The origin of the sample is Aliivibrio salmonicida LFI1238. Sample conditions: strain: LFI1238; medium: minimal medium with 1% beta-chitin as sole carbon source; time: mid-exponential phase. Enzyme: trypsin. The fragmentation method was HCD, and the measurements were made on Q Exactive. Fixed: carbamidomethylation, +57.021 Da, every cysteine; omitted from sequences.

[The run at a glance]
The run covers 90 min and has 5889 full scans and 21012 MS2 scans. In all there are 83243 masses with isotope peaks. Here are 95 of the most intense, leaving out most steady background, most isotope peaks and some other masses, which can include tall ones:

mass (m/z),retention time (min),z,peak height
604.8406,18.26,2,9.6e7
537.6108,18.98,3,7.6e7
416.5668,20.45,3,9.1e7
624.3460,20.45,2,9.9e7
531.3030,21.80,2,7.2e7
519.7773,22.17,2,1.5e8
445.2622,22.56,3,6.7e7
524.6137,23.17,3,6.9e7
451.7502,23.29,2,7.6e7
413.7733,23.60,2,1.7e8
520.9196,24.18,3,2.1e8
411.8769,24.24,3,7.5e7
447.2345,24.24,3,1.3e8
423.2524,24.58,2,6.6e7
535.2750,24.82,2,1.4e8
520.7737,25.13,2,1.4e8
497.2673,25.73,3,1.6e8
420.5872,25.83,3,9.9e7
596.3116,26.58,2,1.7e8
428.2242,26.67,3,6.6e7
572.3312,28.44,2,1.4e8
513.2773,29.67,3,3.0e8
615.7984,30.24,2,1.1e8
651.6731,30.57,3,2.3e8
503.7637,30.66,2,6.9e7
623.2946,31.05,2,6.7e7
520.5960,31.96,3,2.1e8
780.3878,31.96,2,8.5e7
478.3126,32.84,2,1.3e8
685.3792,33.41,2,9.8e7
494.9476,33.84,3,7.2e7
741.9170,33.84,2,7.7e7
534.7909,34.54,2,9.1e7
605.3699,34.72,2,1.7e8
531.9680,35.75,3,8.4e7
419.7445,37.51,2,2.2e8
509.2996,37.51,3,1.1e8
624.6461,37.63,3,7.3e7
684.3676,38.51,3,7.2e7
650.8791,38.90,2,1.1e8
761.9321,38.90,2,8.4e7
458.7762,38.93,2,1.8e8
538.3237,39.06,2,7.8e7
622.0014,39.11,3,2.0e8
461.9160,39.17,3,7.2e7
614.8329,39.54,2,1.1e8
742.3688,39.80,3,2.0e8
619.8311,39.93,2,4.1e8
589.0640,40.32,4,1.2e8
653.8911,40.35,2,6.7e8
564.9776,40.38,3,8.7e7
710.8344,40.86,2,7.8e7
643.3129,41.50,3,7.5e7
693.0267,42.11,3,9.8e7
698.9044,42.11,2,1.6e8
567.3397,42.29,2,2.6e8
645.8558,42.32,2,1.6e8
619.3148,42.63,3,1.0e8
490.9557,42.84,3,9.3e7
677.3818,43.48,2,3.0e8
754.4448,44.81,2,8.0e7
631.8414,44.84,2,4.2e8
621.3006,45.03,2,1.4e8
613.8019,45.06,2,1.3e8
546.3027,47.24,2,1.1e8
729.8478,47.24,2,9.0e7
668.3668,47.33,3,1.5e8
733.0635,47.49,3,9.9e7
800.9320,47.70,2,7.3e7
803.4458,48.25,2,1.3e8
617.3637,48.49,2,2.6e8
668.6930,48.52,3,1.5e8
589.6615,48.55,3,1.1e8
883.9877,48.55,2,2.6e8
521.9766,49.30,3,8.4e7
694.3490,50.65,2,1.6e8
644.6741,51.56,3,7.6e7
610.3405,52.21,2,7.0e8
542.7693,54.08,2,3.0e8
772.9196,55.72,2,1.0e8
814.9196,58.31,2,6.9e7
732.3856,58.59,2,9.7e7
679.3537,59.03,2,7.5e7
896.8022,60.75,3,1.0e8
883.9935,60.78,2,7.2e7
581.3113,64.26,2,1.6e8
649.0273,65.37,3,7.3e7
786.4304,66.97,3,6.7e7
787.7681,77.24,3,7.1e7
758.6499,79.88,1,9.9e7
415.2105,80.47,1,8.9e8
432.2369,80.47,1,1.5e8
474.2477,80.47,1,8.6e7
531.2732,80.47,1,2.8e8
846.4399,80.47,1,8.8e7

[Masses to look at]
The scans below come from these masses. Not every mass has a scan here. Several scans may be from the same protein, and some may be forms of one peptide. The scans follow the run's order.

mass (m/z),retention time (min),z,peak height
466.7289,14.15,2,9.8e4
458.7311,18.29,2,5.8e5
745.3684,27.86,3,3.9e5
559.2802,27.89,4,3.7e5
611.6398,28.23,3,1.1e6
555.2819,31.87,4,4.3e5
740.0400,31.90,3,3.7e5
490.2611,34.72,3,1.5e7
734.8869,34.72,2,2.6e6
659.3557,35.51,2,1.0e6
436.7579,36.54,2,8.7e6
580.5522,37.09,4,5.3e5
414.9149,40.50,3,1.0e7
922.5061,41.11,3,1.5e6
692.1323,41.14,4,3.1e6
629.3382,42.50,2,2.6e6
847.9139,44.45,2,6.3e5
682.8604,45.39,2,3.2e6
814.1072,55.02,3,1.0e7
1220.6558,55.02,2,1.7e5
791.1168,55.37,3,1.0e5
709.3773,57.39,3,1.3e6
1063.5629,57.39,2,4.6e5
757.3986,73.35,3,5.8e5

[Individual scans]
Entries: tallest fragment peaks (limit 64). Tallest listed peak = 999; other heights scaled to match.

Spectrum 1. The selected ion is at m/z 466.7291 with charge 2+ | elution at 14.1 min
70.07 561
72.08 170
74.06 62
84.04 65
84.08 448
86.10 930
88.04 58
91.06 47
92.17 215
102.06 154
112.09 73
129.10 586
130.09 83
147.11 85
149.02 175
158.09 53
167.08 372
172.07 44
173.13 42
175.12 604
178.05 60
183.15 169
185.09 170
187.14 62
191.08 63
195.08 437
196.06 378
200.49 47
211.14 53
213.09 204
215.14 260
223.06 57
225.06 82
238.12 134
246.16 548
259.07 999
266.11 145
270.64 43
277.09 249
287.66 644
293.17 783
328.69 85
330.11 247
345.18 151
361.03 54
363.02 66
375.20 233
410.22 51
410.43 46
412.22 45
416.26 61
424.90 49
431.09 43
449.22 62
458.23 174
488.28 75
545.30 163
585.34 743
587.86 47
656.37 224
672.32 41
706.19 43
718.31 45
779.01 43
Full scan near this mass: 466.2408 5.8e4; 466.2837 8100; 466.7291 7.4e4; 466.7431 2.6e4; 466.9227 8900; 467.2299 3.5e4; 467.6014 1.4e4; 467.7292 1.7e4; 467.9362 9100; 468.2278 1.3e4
Hits:
  EM(ox)APLEAR | 0.99
Interpreted peaks:
ion	m/z
y1	175.12
y2	246.16
y3	375.20
y4	488.28
y5	585.34
y5²⁺	293.17
y6	656.37
y6²⁺	328.69
b2	277.09
y1-NH3	158.09
b2-CH4SO	213.09
b2-H2O	259.07
b3-H2O	330.11
a1	102.06
PL-CO internal	183.15
PL internal	211.14
imm. P	70.07
imm. E-H2O	84.04
imm. L/I	86.10
imm. R-NH3	112.09

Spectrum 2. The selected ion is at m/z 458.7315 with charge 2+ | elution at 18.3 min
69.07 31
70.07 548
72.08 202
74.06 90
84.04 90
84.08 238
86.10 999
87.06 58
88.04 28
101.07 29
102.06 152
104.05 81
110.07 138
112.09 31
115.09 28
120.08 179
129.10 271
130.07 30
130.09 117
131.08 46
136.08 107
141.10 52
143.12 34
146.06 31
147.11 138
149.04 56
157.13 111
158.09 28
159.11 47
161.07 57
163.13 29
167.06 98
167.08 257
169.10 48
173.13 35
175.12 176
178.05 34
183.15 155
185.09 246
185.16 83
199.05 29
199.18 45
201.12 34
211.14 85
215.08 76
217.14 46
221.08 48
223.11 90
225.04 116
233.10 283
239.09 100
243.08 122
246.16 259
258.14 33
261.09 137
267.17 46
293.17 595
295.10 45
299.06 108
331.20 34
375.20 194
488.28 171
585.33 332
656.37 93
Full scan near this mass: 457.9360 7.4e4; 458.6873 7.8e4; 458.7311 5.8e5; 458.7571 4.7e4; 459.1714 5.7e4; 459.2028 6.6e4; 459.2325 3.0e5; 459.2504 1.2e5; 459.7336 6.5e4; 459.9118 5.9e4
Relative to scan 1, this peptide measures about 16.00 Da lighter. Recurring here: scan 1's y1, y2, y3, y4, y5, y5²⁺ and y6. Moved by the same mass: scan 1's b2 to 261.09.
Hits:
  EMAPLEAR | 0.99
Interpreted peaks:
ion	m/z
y1	175.12
y2	246.16
y3	375.20
y4	488.28
y5	585.33
y5²⁺	293.17
y6	656.37
b2	261.09
y1-NH3	158.09
b2-H2O	243.08
a1	102.06
a2	233.10
AP-CO internal	141.10
AP internal	169.10
PL-CO internal	183.15
PL internal	211.14
imm. P	70.07
imm. E-H2O	84.04
imm. L/I	86.10
imm. M	104.05
imm. R-NH3	112.09

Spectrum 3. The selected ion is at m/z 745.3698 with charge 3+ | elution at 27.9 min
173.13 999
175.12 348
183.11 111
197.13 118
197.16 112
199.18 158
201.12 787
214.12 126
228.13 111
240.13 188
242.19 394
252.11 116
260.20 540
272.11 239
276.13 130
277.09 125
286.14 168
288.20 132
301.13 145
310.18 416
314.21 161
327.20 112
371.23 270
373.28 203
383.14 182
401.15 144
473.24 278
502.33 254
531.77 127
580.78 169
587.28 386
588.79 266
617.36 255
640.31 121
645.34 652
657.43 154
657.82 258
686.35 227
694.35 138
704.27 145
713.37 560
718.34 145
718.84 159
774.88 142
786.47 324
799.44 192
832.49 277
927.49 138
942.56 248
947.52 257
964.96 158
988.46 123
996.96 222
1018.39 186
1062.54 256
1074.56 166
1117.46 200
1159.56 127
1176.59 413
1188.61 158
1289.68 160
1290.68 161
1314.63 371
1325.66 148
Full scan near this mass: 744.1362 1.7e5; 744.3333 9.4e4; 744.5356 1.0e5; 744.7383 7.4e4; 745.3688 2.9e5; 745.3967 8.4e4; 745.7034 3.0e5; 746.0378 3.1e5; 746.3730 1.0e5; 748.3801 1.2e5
Hits:
  LKEVM(ox)EYHNFQLVNYYK | 0.99
Interpreted peaks:
ion	m/z
y2	310.18
y3	473.24
y4	587.28
y5	686.35
y6	799.44
y7	927.49
y8	1074.56
y9	1188.61
y10	1325.66
y15²⁺	996.96
b2	242.19
b3	371.23
b9²⁺	580.78
b11²⁺	718.34
b12²⁺	774.88
y15-CH4SO²⁺	964.96
y15-NH3²⁺	988.46
LVN internal	327.20
b11²⁺ M+1	718.84
Likely also present: SILNDDSKDTILR, charge 2, m/z 745.40; its peaks: y1 175.12, b2 201.12, y2 288.20, b3 314.21, y4 502.33, y5 617.36, y7 832.49, y8 947.52, y9 1062.54, y10 1176.59

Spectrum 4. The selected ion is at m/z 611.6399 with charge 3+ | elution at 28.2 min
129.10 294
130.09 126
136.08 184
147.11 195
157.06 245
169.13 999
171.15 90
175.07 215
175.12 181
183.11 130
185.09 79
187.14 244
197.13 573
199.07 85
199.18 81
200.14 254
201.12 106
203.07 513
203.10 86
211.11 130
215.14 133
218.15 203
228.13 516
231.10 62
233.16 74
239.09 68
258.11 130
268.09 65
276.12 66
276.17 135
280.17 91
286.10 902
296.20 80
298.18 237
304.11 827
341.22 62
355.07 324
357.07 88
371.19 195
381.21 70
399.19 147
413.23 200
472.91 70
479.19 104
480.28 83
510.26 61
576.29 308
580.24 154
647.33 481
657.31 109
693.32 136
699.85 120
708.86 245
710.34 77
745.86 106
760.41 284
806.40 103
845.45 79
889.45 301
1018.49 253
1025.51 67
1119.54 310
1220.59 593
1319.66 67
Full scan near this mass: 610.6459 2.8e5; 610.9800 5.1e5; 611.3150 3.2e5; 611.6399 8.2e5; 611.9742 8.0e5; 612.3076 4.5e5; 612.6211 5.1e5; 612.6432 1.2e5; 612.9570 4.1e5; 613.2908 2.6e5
Hits:
  SDTLPVTTEEIAYHTR | 0.99
Interpreted peaks:
ion	m/z
y1	175.12
y2	276.17
y3	413.23
y4	576.29
y5	647.33
y6	760.41
y7	889.45
y8	1018.49
y9	1119.54
y10	1220.59
y11	1319.66
y12²⁺	708.86
b2	203.07
b3	304.11
y12-H2O²⁺	699.85
b3-H2O	286.10
b4-H2O	399.19
a2	175.07
a3	276.12
PV-CO internal	169.13
VT-H2O internal	183.11
TT-H2O internal	185.09
TL-CO internal	187.14
PV internal	197.13
VT internal	201.12
TT internal	203.10
TL internal	215.14
TE internal	231.10
PVT-H2O internal	280.17
PVT internal	298.18
PVTTEE internal	657.31
imm. Y	136.08
Likely also present: AECPTQTEIIITGCDK, charge 3, m/z 612.62; its peaks: y1 147.11, y4 479.19, y5 580.24, y6 693.32, y7 806.40

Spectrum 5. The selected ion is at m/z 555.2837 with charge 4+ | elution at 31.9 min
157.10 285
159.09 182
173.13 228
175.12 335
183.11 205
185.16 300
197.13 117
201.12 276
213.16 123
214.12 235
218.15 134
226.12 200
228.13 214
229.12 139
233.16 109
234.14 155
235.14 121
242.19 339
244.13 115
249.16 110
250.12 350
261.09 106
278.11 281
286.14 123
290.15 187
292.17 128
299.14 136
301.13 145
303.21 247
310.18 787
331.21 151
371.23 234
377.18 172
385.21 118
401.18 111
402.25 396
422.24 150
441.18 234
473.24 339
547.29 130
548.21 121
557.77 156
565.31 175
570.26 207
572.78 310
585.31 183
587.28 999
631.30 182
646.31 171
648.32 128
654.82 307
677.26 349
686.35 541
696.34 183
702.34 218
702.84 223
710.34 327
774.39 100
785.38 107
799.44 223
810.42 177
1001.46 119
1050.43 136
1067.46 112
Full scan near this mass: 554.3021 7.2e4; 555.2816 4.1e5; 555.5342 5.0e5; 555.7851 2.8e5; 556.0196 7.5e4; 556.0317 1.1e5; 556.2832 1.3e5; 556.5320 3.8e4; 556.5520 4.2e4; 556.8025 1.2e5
Relative to scan 3, this peptide measures about 15.98 Da lighter. Shared peaks include that scan's b2, b3, y2, y3, y4, y5 and y6. Shifted by that mass, divided by the ion's charge: that scan's b9²⁺ to 572.78, b11²⁺ to 710.34.
Hits:
  LKEVMEYHNFQLVNYYK | 0.90
Interpreted peaks:
ion	m/z
y2	310.18
y3	473.24
y4	587.28
y5	686.35
y6	799.44
y16³⁺	702.34
b2	242.19
b3	371.23
b9²⁺	572.78
b10²⁺	646.31
b11²⁺	710.34
y4-NH3	570.26
y10-NH3²⁺	654.82
b5-H2O²⁺	292.17
VNY internal	377.18
NYY internal	441.18

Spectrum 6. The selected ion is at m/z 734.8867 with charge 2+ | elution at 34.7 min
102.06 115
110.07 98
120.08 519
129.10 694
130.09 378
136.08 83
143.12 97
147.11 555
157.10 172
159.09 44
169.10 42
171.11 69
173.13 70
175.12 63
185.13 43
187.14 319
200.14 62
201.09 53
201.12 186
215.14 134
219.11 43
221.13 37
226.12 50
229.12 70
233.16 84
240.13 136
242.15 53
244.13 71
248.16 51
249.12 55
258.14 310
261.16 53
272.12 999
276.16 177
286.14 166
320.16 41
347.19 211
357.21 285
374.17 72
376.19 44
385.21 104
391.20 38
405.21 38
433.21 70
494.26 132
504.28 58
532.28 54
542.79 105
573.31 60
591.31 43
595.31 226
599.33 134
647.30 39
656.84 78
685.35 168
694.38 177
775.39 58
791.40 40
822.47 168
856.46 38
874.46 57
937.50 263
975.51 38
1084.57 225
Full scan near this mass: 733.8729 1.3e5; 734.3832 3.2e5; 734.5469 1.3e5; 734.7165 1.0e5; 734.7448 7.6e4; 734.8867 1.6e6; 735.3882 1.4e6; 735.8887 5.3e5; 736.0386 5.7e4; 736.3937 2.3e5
Hits:
  VGDLFDKVTFAEK | 0.99
Interpreted peaks:
ion	m/z
y1	147.11
y2	276.16
y3	347.19
y4	494.26
y5	595.31
y6	694.38
y7	822.47
y8	937.50
y9	1084.57
y9²⁺	542.79
y10²⁺	599.33
y11²⁺	656.84
y12²⁺	685.35
b2	157.10
b3	272.12
b4	385.21
b5	532.28
b6	647.30
b8	874.46
b9	975.51
y1-NH3	130.09
y2-H2O	258.14
b8-H2O	856.46
a2	129.10
a3	244.13
a4	357.21
a5	504.28
VT-CO internal	173.13
AE internal	201.09
VT internal	201.12
FA internal	219.11
TF-CO internal	221.13
DL internal	229.12
LF-CO internal	233.16
TF internal	249.12
LF internal	261.16
GDL internal	286.14
TFA internal	320.16
DLF internal	376.19
FDK internal	391.20
GDLF internal	433.21
imm. E	102.06
imm. F	120.08

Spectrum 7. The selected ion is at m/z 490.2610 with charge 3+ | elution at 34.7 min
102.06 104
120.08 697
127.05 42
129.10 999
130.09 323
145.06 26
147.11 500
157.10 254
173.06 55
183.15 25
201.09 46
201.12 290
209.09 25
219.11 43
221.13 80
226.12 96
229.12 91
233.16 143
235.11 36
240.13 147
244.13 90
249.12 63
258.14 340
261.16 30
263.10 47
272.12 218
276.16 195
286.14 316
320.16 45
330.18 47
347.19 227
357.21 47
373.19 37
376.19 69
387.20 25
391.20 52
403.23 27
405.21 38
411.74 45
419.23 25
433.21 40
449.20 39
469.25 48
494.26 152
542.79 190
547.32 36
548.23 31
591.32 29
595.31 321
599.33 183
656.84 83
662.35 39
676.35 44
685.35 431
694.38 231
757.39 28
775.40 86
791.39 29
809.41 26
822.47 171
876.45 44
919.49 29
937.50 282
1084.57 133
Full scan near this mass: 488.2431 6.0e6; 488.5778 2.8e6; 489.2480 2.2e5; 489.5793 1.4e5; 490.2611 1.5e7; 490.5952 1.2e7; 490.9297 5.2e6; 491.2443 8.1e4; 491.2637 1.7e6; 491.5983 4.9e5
Same neutral mass as scan 6, in a different charge state and at about the same time. Recurring here: that scan's y6, y7, y8, y9, y9²⁺, y10²⁺, y11²⁺ and y12²⁺.
Hits:
  VGDLFDKVTFAEK | 0.99
Interpreted peaks:
ion	m/z
y1	147.11
y2	276.16
y3	347.19
y4	494.26
y5	595.31
y6	694.38
y7	822.47
y7²⁺	411.74
y8	937.50
y8²⁺	469.25
y9	1084.57
y9²⁺	542.79
y10²⁺	599.33
y11²⁺	656.84
y12²⁺	685.35
b2	157.10
b3	272.12
b7	775.40
y1-NH3	130.09
y2-H2O	258.14
y7-NH3²⁺	403.23
y8-H2O	919.49
y12-H2O²⁺	676.35
b7-H2O	757.39
a2	129.10
a3	244.13
GD-CO internal	145.06
GD internal	173.06
AE internal	201.09
VT internal	201.12
FA internal	219.11
TF-CO internal	221.13
DL internal	229.12
LF-CO internal	233.16
FD-CO internal	235.11
TF internal	249.12
LF internal	261.16
FD internal	263.10
GDL internal	286.14
TFA internal	320.16
DLF internal	376.19
FDK internal	391.20
VTFA internal	419.23
GDLF internal	433.21
TFAE internal	449.20
imm. E	102.06
imm. F	120.08

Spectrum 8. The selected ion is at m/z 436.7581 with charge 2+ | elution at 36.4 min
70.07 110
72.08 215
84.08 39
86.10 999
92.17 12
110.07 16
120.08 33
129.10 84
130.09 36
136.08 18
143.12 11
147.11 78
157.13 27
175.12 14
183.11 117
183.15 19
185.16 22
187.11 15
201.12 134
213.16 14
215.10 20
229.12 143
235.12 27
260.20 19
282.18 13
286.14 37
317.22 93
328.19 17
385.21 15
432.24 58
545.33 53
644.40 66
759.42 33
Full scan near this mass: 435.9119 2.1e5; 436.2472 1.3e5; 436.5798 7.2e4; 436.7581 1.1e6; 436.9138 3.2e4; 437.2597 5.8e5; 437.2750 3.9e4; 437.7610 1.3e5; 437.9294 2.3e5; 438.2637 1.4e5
Hits:
  LDVLDGLK | 0.99
Interpreted peaks:
ion	m/z
y1	147.11
y2	260.20
y3	317.22
y4	432.24
y5	545.33
y6	644.40
y7	759.42
b2	229.12
b3	328.19
y1-H2O	129.10
y1-NH3	130.09
a2	201.12
VL-CO internal	185.16
DV-CO internal	187.11
VL internal	213.16
DV internal	215.10
LDG internal	286.14
VLDG internal	385.21
imm. V	72.08
imm. K-NH3	84.08
imm. L/I	86.10

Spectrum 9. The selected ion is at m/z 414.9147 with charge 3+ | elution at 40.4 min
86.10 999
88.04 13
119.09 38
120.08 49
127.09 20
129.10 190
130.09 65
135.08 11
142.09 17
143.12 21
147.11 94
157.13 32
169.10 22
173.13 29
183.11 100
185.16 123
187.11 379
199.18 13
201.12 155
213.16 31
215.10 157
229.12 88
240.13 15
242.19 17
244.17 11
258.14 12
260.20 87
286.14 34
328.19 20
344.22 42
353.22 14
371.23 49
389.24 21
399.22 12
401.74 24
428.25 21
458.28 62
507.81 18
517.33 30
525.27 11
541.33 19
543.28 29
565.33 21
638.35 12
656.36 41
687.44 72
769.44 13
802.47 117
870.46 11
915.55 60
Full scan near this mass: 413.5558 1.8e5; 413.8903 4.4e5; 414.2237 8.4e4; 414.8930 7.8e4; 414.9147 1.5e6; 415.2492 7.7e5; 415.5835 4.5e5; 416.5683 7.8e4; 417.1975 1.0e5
Against scan 8, this peptide measures about 370.22 Da heavier. The peaks in common include that scan's b2, b3, y1 and y2. Moved by the same mass: scan 8's y3 to 687.44 (y6 here), y4 to 802.47 (y7 here), y5 to 915.55 (y8 here).
Hits:
  LDVLDGLKELK | 0.99
Interpreted peaks:
ion	m/z
y1	147.11
y2	260.20
y3	389.24
y4	517.33
y6	687.44
y6²⁺	344.22
y7	802.47
y7²⁺	401.74
y8	915.55
y8²⁺	458.28
y9²⁺	507.81
y10²⁺	565.33
b2	229.12
b3	328.19
y1-H2O	129.10
y1-NH3	130.09
y2-H2O	242.19
y3-H2O	371.23
a2	201.12
VL-CO internal	185.16
DV-CO internal	187.11
VL internal	213.16
DV internal	215.10
KE-H2O internal	240.13
KE internal	258.14
LDG internal	286.14
LDGL internal	399.22
GLKE internal	428.25
imm. L/I	86.10
imm. D	88.04

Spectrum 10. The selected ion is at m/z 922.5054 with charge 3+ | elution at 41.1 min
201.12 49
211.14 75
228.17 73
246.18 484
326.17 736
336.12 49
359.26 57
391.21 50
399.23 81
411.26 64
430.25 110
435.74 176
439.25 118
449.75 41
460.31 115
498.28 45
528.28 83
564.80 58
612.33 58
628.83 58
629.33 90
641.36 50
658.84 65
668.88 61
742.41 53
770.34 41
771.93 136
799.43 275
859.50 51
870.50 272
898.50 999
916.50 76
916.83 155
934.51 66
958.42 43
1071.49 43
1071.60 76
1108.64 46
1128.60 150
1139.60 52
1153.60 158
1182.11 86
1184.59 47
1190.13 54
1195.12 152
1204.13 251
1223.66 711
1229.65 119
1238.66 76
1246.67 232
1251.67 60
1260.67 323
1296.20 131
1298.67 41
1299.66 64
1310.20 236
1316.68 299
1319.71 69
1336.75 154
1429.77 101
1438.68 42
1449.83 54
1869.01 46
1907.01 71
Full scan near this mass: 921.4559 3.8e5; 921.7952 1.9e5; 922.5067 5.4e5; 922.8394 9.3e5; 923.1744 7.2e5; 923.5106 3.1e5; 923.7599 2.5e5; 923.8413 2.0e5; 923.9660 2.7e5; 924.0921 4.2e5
Hits:
  RIEELTGVPIDIISTGPDRNETIVK | 0.99
Interpreted peaks:
ion	m/z
y2	246.18
y3	359.26
y4	460.31
y7	859.50
y7²⁺	430.25
y10	1128.60
y10²⁺	564.80
y11	1229.65
y12	1316.68
y12²⁺	658.84
y13	1429.77
y14²⁺	771.93
y17²⁺	934.51
b3	399.23
b4	528.28
b5	641.36
b6	742.41
b7	799.43
b8	898.50
b8²⁺	449.75
b9²⁺	498.28
b10	1108.64
b11	1223.66
b11²⁺	612.33
b12	1336.75
b12²⁺	668.88
b13	1449.83
b18	1907.01
b21²⁺	1153.60
b22²⁺	1204.13
b23²⁺	1260.67
b24²⁺	1310.20
y2-H2O	228.17
y12-H2O	1298.67
y12-NH3	1299.66
y24-H2O²⁺	1296.20
b7-H2O²⁺	391.21
b22-H2O²⁺	1195.12
b23-H2O²⁺	1251.67
a8	870.50
p-H2O³⁺	916.50
p-NH3³⁺	916.83
IS internal	201.12
PI internal	211.14
PID internal	326.17
PIDI internal	439.25

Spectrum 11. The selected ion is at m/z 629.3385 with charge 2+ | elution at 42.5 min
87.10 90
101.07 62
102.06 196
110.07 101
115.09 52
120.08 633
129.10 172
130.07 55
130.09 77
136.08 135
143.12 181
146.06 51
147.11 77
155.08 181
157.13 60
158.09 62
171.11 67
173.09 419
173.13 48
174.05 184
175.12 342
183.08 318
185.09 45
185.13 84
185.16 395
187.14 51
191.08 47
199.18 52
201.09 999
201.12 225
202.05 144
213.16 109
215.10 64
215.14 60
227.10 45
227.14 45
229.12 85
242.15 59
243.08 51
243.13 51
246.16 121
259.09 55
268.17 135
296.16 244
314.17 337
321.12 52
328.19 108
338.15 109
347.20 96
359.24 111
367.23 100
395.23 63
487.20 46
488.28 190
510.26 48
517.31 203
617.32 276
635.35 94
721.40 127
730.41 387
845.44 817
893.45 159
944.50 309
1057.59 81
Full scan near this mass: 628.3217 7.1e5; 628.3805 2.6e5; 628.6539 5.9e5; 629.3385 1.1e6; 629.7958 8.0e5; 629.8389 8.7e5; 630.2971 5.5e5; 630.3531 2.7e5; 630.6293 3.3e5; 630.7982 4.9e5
Hits:
  EALVDLEEIAR | 0.99
Interpreted peaks:
ion	m/z
y1	175.12
y2	246.16
y3	359.24
y4	488.28
y5	617.32
y6	730.41
y7	845.44
y8	944.50
y9	1057.59
b2	201.09
b3	314.17
y1-NH3	158.09
b2-H2O	183.08
b3-H2O	296.16
b4-H2O	395.23
b5-H2O	510.26
a1	102.06
a2	173.09
AL-CO internal	157.13
AL internal	185.13
LV-CO internal	185.16
DL-CO internal	201.12
LV internal	213.16
VD internal	215.10
LE-CO internal	215.14
DL internal	229.12
LE internal	243.13
EE internal	259.09
LVD internal	328.19
DLEE internal	487.20

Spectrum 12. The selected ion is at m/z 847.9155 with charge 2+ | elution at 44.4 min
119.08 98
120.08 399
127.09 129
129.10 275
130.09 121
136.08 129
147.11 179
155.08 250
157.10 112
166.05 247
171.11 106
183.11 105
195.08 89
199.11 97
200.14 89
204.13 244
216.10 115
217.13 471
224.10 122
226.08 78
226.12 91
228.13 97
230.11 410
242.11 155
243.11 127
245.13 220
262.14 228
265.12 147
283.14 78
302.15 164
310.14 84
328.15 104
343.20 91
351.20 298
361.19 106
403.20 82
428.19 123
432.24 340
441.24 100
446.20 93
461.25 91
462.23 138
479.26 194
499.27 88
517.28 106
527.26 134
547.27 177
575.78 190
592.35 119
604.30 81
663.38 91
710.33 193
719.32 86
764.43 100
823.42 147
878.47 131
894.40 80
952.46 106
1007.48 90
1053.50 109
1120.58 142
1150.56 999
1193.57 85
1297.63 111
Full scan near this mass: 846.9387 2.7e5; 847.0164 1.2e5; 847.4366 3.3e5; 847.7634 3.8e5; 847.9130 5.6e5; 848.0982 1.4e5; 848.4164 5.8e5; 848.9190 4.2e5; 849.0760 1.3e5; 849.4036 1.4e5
Hits:
  VGSGPFPTELYDGLDK | 0.99
Interpreted peaks:
ion	m/z
y1	147.11
y2	262.14
y4	432.24
y5	547.27
y6	710.33
y7	823.42
y8	952.46
y9	1053.50
y9²⁺	527.26
y10	1150.56
y10²⁺	575.78
y11	1297.63
b2	157.10
y1-NH3	130.09
b3-H2O	226.12
b4-H2O	283.14
a2	129.10
SGP-H2O internal	224.10
SGP internal	242.11
GPF internal	302.15
PTE-H2O internal	310.14
PTE internal	328.15
PTEL internal	441.24
PTELYD internal	719.32
imm. F	120.08
imm. Y	136.08

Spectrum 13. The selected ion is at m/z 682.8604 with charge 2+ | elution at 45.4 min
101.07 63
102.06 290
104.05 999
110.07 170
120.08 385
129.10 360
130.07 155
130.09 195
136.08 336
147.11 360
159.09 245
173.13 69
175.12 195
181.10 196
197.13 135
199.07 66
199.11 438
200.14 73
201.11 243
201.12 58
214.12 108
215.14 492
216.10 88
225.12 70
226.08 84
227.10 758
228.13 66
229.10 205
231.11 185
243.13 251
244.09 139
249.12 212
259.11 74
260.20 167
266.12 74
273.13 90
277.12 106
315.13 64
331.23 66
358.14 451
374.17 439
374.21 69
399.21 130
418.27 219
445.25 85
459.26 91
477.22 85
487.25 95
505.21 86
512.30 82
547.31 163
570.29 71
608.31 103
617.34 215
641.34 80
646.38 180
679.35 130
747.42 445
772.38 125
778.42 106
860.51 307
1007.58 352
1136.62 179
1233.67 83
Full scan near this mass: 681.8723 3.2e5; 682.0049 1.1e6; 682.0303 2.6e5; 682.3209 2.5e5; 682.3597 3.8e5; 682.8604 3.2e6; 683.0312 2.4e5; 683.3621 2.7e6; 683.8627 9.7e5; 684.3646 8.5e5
Hits:
  MPEFLTVESALK | 0.99
Interpreted peaks:
ion	m/z
y1	147.11
y2	260.20
y3	331.23
y4	418.27
y5	547.31
y6	646.38
y7	747.42
y7²⁺	374.21
y8	860.51
y9	1007.58
y10	1136.62
y11	1233.67
y11²⁺	617.34
b2	229.10
b3	358.14
b4	505.21
y1-H2O	129.10
y1-NH3	130.09
a2	201.11
a4	477.22
TV-CO internal	173.13
LT-H2O internal	197.13
PE-CO internal	199.11
TV internal	201.12
LT internal	215.14
PE internal	227.10
PEF internal	374.17
PEFL internal	487.25
imm. E	102.06
imm. M	104.05
imm. F	120.08
Likely also present: EFNEALVHQVVVAYAAGAR, charge 3, m/z 682.03; its peaks: y1 175.12, b2 277.12, y5 445.25, y6 608.31, y7 679.35, y8 778.42

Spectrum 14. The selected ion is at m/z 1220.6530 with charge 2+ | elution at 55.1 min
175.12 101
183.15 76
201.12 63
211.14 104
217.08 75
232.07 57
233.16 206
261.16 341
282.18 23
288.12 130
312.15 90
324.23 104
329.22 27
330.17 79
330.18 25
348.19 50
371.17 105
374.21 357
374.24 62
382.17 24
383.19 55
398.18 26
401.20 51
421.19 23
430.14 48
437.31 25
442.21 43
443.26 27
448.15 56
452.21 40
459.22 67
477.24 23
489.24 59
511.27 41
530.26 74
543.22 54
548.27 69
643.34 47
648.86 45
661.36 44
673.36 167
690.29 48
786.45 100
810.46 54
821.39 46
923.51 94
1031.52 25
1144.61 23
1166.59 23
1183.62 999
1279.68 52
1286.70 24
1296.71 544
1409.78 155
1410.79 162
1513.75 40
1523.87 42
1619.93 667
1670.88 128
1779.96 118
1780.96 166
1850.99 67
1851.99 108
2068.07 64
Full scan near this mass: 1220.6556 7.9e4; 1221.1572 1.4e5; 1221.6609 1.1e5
Hits:
  LFISEACPLILPYHIALDQAR | 0.99
Interpreted peaks:
ion	m/z
y1	175.12
y3	374.21
y4	489.24
y6	673.36
y7	786.45
y8	923.51
y10	1183.62
y11	1296.71
y11²⁺	648.86
y12	1409.78
y14	1619.93
y14²⁺	810.46
y15	1779.96
y16	1850.99
b2	261.16
b3	374.24
b6	661.36
b7	821.39
b9	1031.52
b10	1144.61
y10-NH3	1166.59
y11-NH3	1279.68
b4-H2O	443.26
b6-H2O	643.34
a2	233.16
PL-CO internal	183.15
IS internal	201.12
PL internal	211.14
SE internal	217.08
AC internal	232.07
SEA internal	288.12
ISE-H2O internal	312.15
PLI internal	324.23
ISE internal	330.17
FIS-H2O internal	330.18
FIS internal	348.19
CPL internal	371.17
PYH internal	398.18
ISEA internal	401.20
PLIL internal	437.31
ACPL internal	442.21
SEAC internal	448.15
FISE internal	477.24
LPYH internal	511.27
y12 M+1	1410.79
y15 M+1	1780.96
y16 M+1	1851.99

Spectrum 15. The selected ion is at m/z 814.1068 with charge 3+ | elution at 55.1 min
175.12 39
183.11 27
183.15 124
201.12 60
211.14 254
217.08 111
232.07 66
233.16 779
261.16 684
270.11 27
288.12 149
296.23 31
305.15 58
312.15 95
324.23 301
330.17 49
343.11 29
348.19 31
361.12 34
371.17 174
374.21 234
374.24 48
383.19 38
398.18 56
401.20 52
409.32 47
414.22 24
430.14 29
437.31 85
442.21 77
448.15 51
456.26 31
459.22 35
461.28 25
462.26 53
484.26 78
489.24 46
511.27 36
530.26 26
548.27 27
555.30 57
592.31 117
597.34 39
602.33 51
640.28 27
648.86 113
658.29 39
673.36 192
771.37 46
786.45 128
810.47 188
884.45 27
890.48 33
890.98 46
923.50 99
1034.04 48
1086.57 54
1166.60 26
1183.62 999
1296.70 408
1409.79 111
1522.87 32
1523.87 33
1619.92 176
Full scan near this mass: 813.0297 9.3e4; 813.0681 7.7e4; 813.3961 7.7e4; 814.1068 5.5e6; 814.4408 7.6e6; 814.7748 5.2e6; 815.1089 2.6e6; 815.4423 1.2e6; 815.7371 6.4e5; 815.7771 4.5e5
The same neutral mass as scan 14, in a different charge state and at about the same time. Shared peaks include scan 14's y7, y8, y10, y11, y11²⁺, y12, y14 and y14²⁺.
Hits:
  LFISEACPLILPYHIALDQAR | 0.99
Interpreted peaks:
ion	m/z
y1	175.12
y3	374.21
y4	489.24
y5	602.33
y6	673.36
y7	786.45
y8	923.50
y8²⁺	462.26
y9	1086.57
y10	1183.62
y10²⁺	592.31
y11	1296.70
y11²⁺	648.86
y12	1409.79
y13	1522.87
y14	1619.92
y14²⁺	810.47
y15²⁺	890.48
b2	261.16
b3	374.24
b4	461.28
y10-NH3	1166.60
a2	233.16
IS-H2O internal	183.11
PL-CO internal	183.15
IS internal	201.12
PL internal	211.14
SE internal	217.08
AC internal	232.07
SEA-H2O internal	270.11
SEA internal	288.12
ISE-H2O internal	312.15
PLI internal	324.23
ISE internal	330.17
EAC-H2O internal	343.11
FIS internal	348.19
EAC internal	361.12
CPL internal	371.17
PYH internal	398.18
ISEA internal	401.20
YHI internal	414.22
PLIL internal	437.31
ACPL internal	442.21
SEAC internal	448.15
CPLI internal	484.26
LPYH internal	511.27
y15²⁺ M+1	890.98
y13 M+1	1523.87

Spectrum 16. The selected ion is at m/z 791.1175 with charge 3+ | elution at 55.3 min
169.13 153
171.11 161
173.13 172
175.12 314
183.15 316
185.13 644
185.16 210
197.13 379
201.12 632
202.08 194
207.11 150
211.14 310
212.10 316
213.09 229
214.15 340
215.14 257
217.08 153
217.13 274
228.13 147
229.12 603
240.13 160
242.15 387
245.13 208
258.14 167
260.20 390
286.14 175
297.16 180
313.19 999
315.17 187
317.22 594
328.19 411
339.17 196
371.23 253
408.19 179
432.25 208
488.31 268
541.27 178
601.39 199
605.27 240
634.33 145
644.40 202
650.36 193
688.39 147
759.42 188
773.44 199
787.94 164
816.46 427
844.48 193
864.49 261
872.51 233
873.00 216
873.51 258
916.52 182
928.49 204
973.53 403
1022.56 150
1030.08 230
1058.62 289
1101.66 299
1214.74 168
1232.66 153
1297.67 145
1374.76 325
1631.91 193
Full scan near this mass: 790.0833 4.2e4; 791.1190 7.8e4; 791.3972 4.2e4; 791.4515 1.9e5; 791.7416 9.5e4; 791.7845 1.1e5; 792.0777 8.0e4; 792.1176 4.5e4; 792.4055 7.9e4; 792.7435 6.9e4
Relative to scan 8, the neutral mass is about 1498.83 Da heavier. The peaks in common include scan 8's y2, y3, y4, y6 and y7.
Hits:
  AIQINSLSGICLTKLDVLDGLK | 0.99
Interpreted peaks:
ion	m/z
y2	260.20
y3	317.22
y4	432.25
y6	644.40
y7	759.42
y8	872.51
y10	1101.66
y11	1214.74
y12	1374.76
y15	1631.91
y15²⁺	816.46
y16²⁺	873.00
y17²⁺	916.52
y18²⁺	973.53
y19²⁺	1030.08
b2	185.13
b3	313.19
y16-NH3²⁺	864.49
LSG-H2O internal	240.13
LSG internal	258.14
LDG internal	286.14
INS-H2O internal	297.16
INS internal	315.17
LDV internal	328.19
LSGI internal	371.23
y16²⁺ M+1	873.51

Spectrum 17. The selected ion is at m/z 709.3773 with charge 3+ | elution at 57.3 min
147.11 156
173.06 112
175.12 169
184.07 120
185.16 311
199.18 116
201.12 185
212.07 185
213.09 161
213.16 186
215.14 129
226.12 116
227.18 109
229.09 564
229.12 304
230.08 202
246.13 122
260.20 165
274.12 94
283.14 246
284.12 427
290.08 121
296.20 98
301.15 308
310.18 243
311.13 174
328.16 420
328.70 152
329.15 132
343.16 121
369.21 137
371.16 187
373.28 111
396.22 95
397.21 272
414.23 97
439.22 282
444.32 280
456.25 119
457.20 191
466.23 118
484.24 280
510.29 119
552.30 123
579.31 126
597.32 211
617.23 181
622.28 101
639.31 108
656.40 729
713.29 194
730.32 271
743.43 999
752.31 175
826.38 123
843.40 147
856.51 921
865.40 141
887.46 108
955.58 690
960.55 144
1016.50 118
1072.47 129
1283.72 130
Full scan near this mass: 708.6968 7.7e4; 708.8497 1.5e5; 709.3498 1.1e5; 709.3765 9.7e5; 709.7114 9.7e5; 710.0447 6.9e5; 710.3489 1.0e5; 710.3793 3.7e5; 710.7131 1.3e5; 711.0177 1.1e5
Hits:
  NNVECIIGN(deam)GVVLSPDALLK | 0.95
Interpreted peaks:
ion	m/z
y1	147.11
y2	260.20
y3	373.28
y4	444.32
y6	656.40
y6²⁺	328.70
y7	743.43
y8	856.51
y9	955.58
y13	1283.72
b2	229.09
b3	328.16
b4	457.20
b5	617.23
b6	730.32
b7	843.40
b10	1072.47
b2-NH3	212.07
b3-NH3	311.13
b6-NH3	713.29
b7-NH3	826.38
GN(deam) internal	173.06
VL-CO internal	185.16
II-CO internal	199.18
LS internal	201.12
PD internal	213.09
VL internal	213.16
II internal	227.18
VE internal	229.12
GN(deam)G internal	230.08
CI-CO internal	246.13
CI internal	274.12
PDA internal	284.12
EC internal	290.08
GN(deam)GV internal	329.15
NVE internal	343.16
SPDA internal	371.16
PDAL internal	397.21
PDALL internal	510.29

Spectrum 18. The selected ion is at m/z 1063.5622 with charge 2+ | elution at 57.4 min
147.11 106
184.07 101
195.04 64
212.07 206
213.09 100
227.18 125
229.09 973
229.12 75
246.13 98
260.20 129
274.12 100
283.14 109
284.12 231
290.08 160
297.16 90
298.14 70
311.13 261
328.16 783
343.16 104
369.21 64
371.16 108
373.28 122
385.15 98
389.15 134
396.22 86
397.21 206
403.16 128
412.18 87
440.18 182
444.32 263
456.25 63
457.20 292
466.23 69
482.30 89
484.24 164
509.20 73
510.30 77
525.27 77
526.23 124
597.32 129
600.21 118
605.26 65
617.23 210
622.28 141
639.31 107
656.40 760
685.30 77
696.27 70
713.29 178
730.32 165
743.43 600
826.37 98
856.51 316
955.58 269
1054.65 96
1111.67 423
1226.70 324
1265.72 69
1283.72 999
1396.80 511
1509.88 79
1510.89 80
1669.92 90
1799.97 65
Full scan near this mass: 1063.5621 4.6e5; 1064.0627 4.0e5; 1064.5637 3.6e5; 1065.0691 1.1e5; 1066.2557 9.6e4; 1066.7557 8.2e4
The same neutral mass as scan 17, in a different charge state and at about the same time. The peaks in common include that scan's y2, y3, y4, y6, y7, y8, y9 and y13.
Hits:
  NNVECIIGN(deam)GVVLSPDALLK | 0.99
Interpreted peaks:
ion	m/z
y1	147.11
y2	260.20
y3	373.28
y4	444.32
y6	656.40
y7	743.43
y8	856.51
y9	955.58
y10	1054.65
y11	1111.67
y12	1226.70
y13	1283.72
y14	1396.80
y15	1509.88
y16	1669.92
b2	229.09
b3	328.16
b4	457.20
b5	617.23
b6	730.32
y13-H2O	1265.72
b2-NH3	212.07
b3-NH3	311.13
b4-NH3	440.18
b5-NH3	600.21
b6-NH3	713.29
b7-NH3	826.37
PD internal	213.09
II internal	227.18
VE internal	229.12
CI-CO internal	246.13
CI internal	274.12
PDA internal	284.12
EC internal	290.08
NVE internal	343.16
SPDA internal	371.16
ECI-H2O internal	385.15
VEC internal	389.15
PDAL internal	397.21
ECI internal	403.16
y15 M+1	1510.89

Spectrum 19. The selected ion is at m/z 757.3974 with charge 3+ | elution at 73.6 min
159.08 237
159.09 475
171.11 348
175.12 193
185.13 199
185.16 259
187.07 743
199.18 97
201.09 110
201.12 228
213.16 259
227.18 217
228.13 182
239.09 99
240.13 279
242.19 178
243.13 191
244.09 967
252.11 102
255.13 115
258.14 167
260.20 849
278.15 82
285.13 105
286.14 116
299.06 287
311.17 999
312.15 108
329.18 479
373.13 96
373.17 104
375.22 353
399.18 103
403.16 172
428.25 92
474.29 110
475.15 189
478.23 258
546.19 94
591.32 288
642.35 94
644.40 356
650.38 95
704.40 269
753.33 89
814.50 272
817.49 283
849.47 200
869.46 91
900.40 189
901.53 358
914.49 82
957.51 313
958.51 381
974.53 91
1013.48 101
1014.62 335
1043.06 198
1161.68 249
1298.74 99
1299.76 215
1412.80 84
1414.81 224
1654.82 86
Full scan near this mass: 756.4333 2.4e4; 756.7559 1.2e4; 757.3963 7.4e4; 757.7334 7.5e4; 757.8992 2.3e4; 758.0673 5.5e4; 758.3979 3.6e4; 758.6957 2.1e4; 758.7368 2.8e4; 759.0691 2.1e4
Hits:
  ADGLSEWVNHFISGLGLVDLK | 0.99
Interpreted peaks:
ion	m/z
y2	260.20
y3	375.22
y4	474.29
y6	644.40
y8	814.50
y9	901.53
y10	1014.62
y11	1161.68
y12	1298.74
y13	1412.80
y15²⁺	849.47
y17²⁺	957.51
b2	187.07
b3	244.09
y2-H2O	242.19
a2	159.08
GLG internal	228.13
GLS-H2O internal	240.13
GLS internal	258.14
DGL internal	286.14
DGLS internal	373.17
NHF internal	399.18
SEW internal	403.16
imm. W	159.09

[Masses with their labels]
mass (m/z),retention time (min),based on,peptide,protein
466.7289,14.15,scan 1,EM(ox)APLEAR,purA
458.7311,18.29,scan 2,EMAPLEAR,purA
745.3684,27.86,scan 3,LKEVM(ox)EYHNFQLVNYYK,purA
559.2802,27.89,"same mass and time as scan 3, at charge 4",LKEVM(ox)EYHNFQLVNYYK,purA
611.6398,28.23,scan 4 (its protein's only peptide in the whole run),SDTLPVTTEEIAYHTR,panB (rests on one peptide)
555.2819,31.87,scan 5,LKEVMEYHNFQLVNYYK,purA
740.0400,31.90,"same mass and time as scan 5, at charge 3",LKEVMEYHNFQLVNYYK,purA
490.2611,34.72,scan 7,VGDLFDKVTFAEK,purA
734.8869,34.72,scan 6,VGDLFDKVTFAEK,purA
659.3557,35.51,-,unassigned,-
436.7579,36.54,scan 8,LDVLDGLK,purA
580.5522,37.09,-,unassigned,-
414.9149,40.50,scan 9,LDVLDGLKELK,purA
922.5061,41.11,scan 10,RIEELTGVPIDIISTGPDRNETIVK,purA
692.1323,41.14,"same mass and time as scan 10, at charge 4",RIEELTGVPIDIISTGPDRNETIVK,purA
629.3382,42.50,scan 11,EALVDLEEIAR,VSAL_I2539
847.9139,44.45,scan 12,VGSGPFPTELYDGLDK,purA
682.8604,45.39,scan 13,MPEFLTVESALK,VSAL_I2539
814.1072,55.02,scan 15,LFISEACPLILPYHIALDQAR,purA
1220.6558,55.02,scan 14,LFISEACPLILPYHIALDQAR,purA
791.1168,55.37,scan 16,AIQINSLSGICLTKLDVLDGLK,purA
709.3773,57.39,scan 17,NNVECIIGN(deam)GVVLSPDALLK,purA
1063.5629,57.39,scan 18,NNVECIIGN(deam)GVVLSPDALLK,purA
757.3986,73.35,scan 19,ADGLSEWVNHFISGLGLVDLK,VSAL_I2539

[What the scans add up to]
- Scans 1, 2, 3, 5, 6, 7, 8, 9, 10, 12, 14, 15, 16, 17 and 18: 10 peptides of Adenylosuccinate synthetase (purA, B6EMQ2). These scans cover residues 63-90, 98-118, 149-178, 274-289, 325-349 and 408-432 of its 438 residues.
- Scans 11, 13 and 19: 3 peptides of UPF0149 protein VSAL_I2539 (VSAL_I2539, B6EKP3). These scans cover residues 6-17, 102-122 and 132-142 of its 189 residues.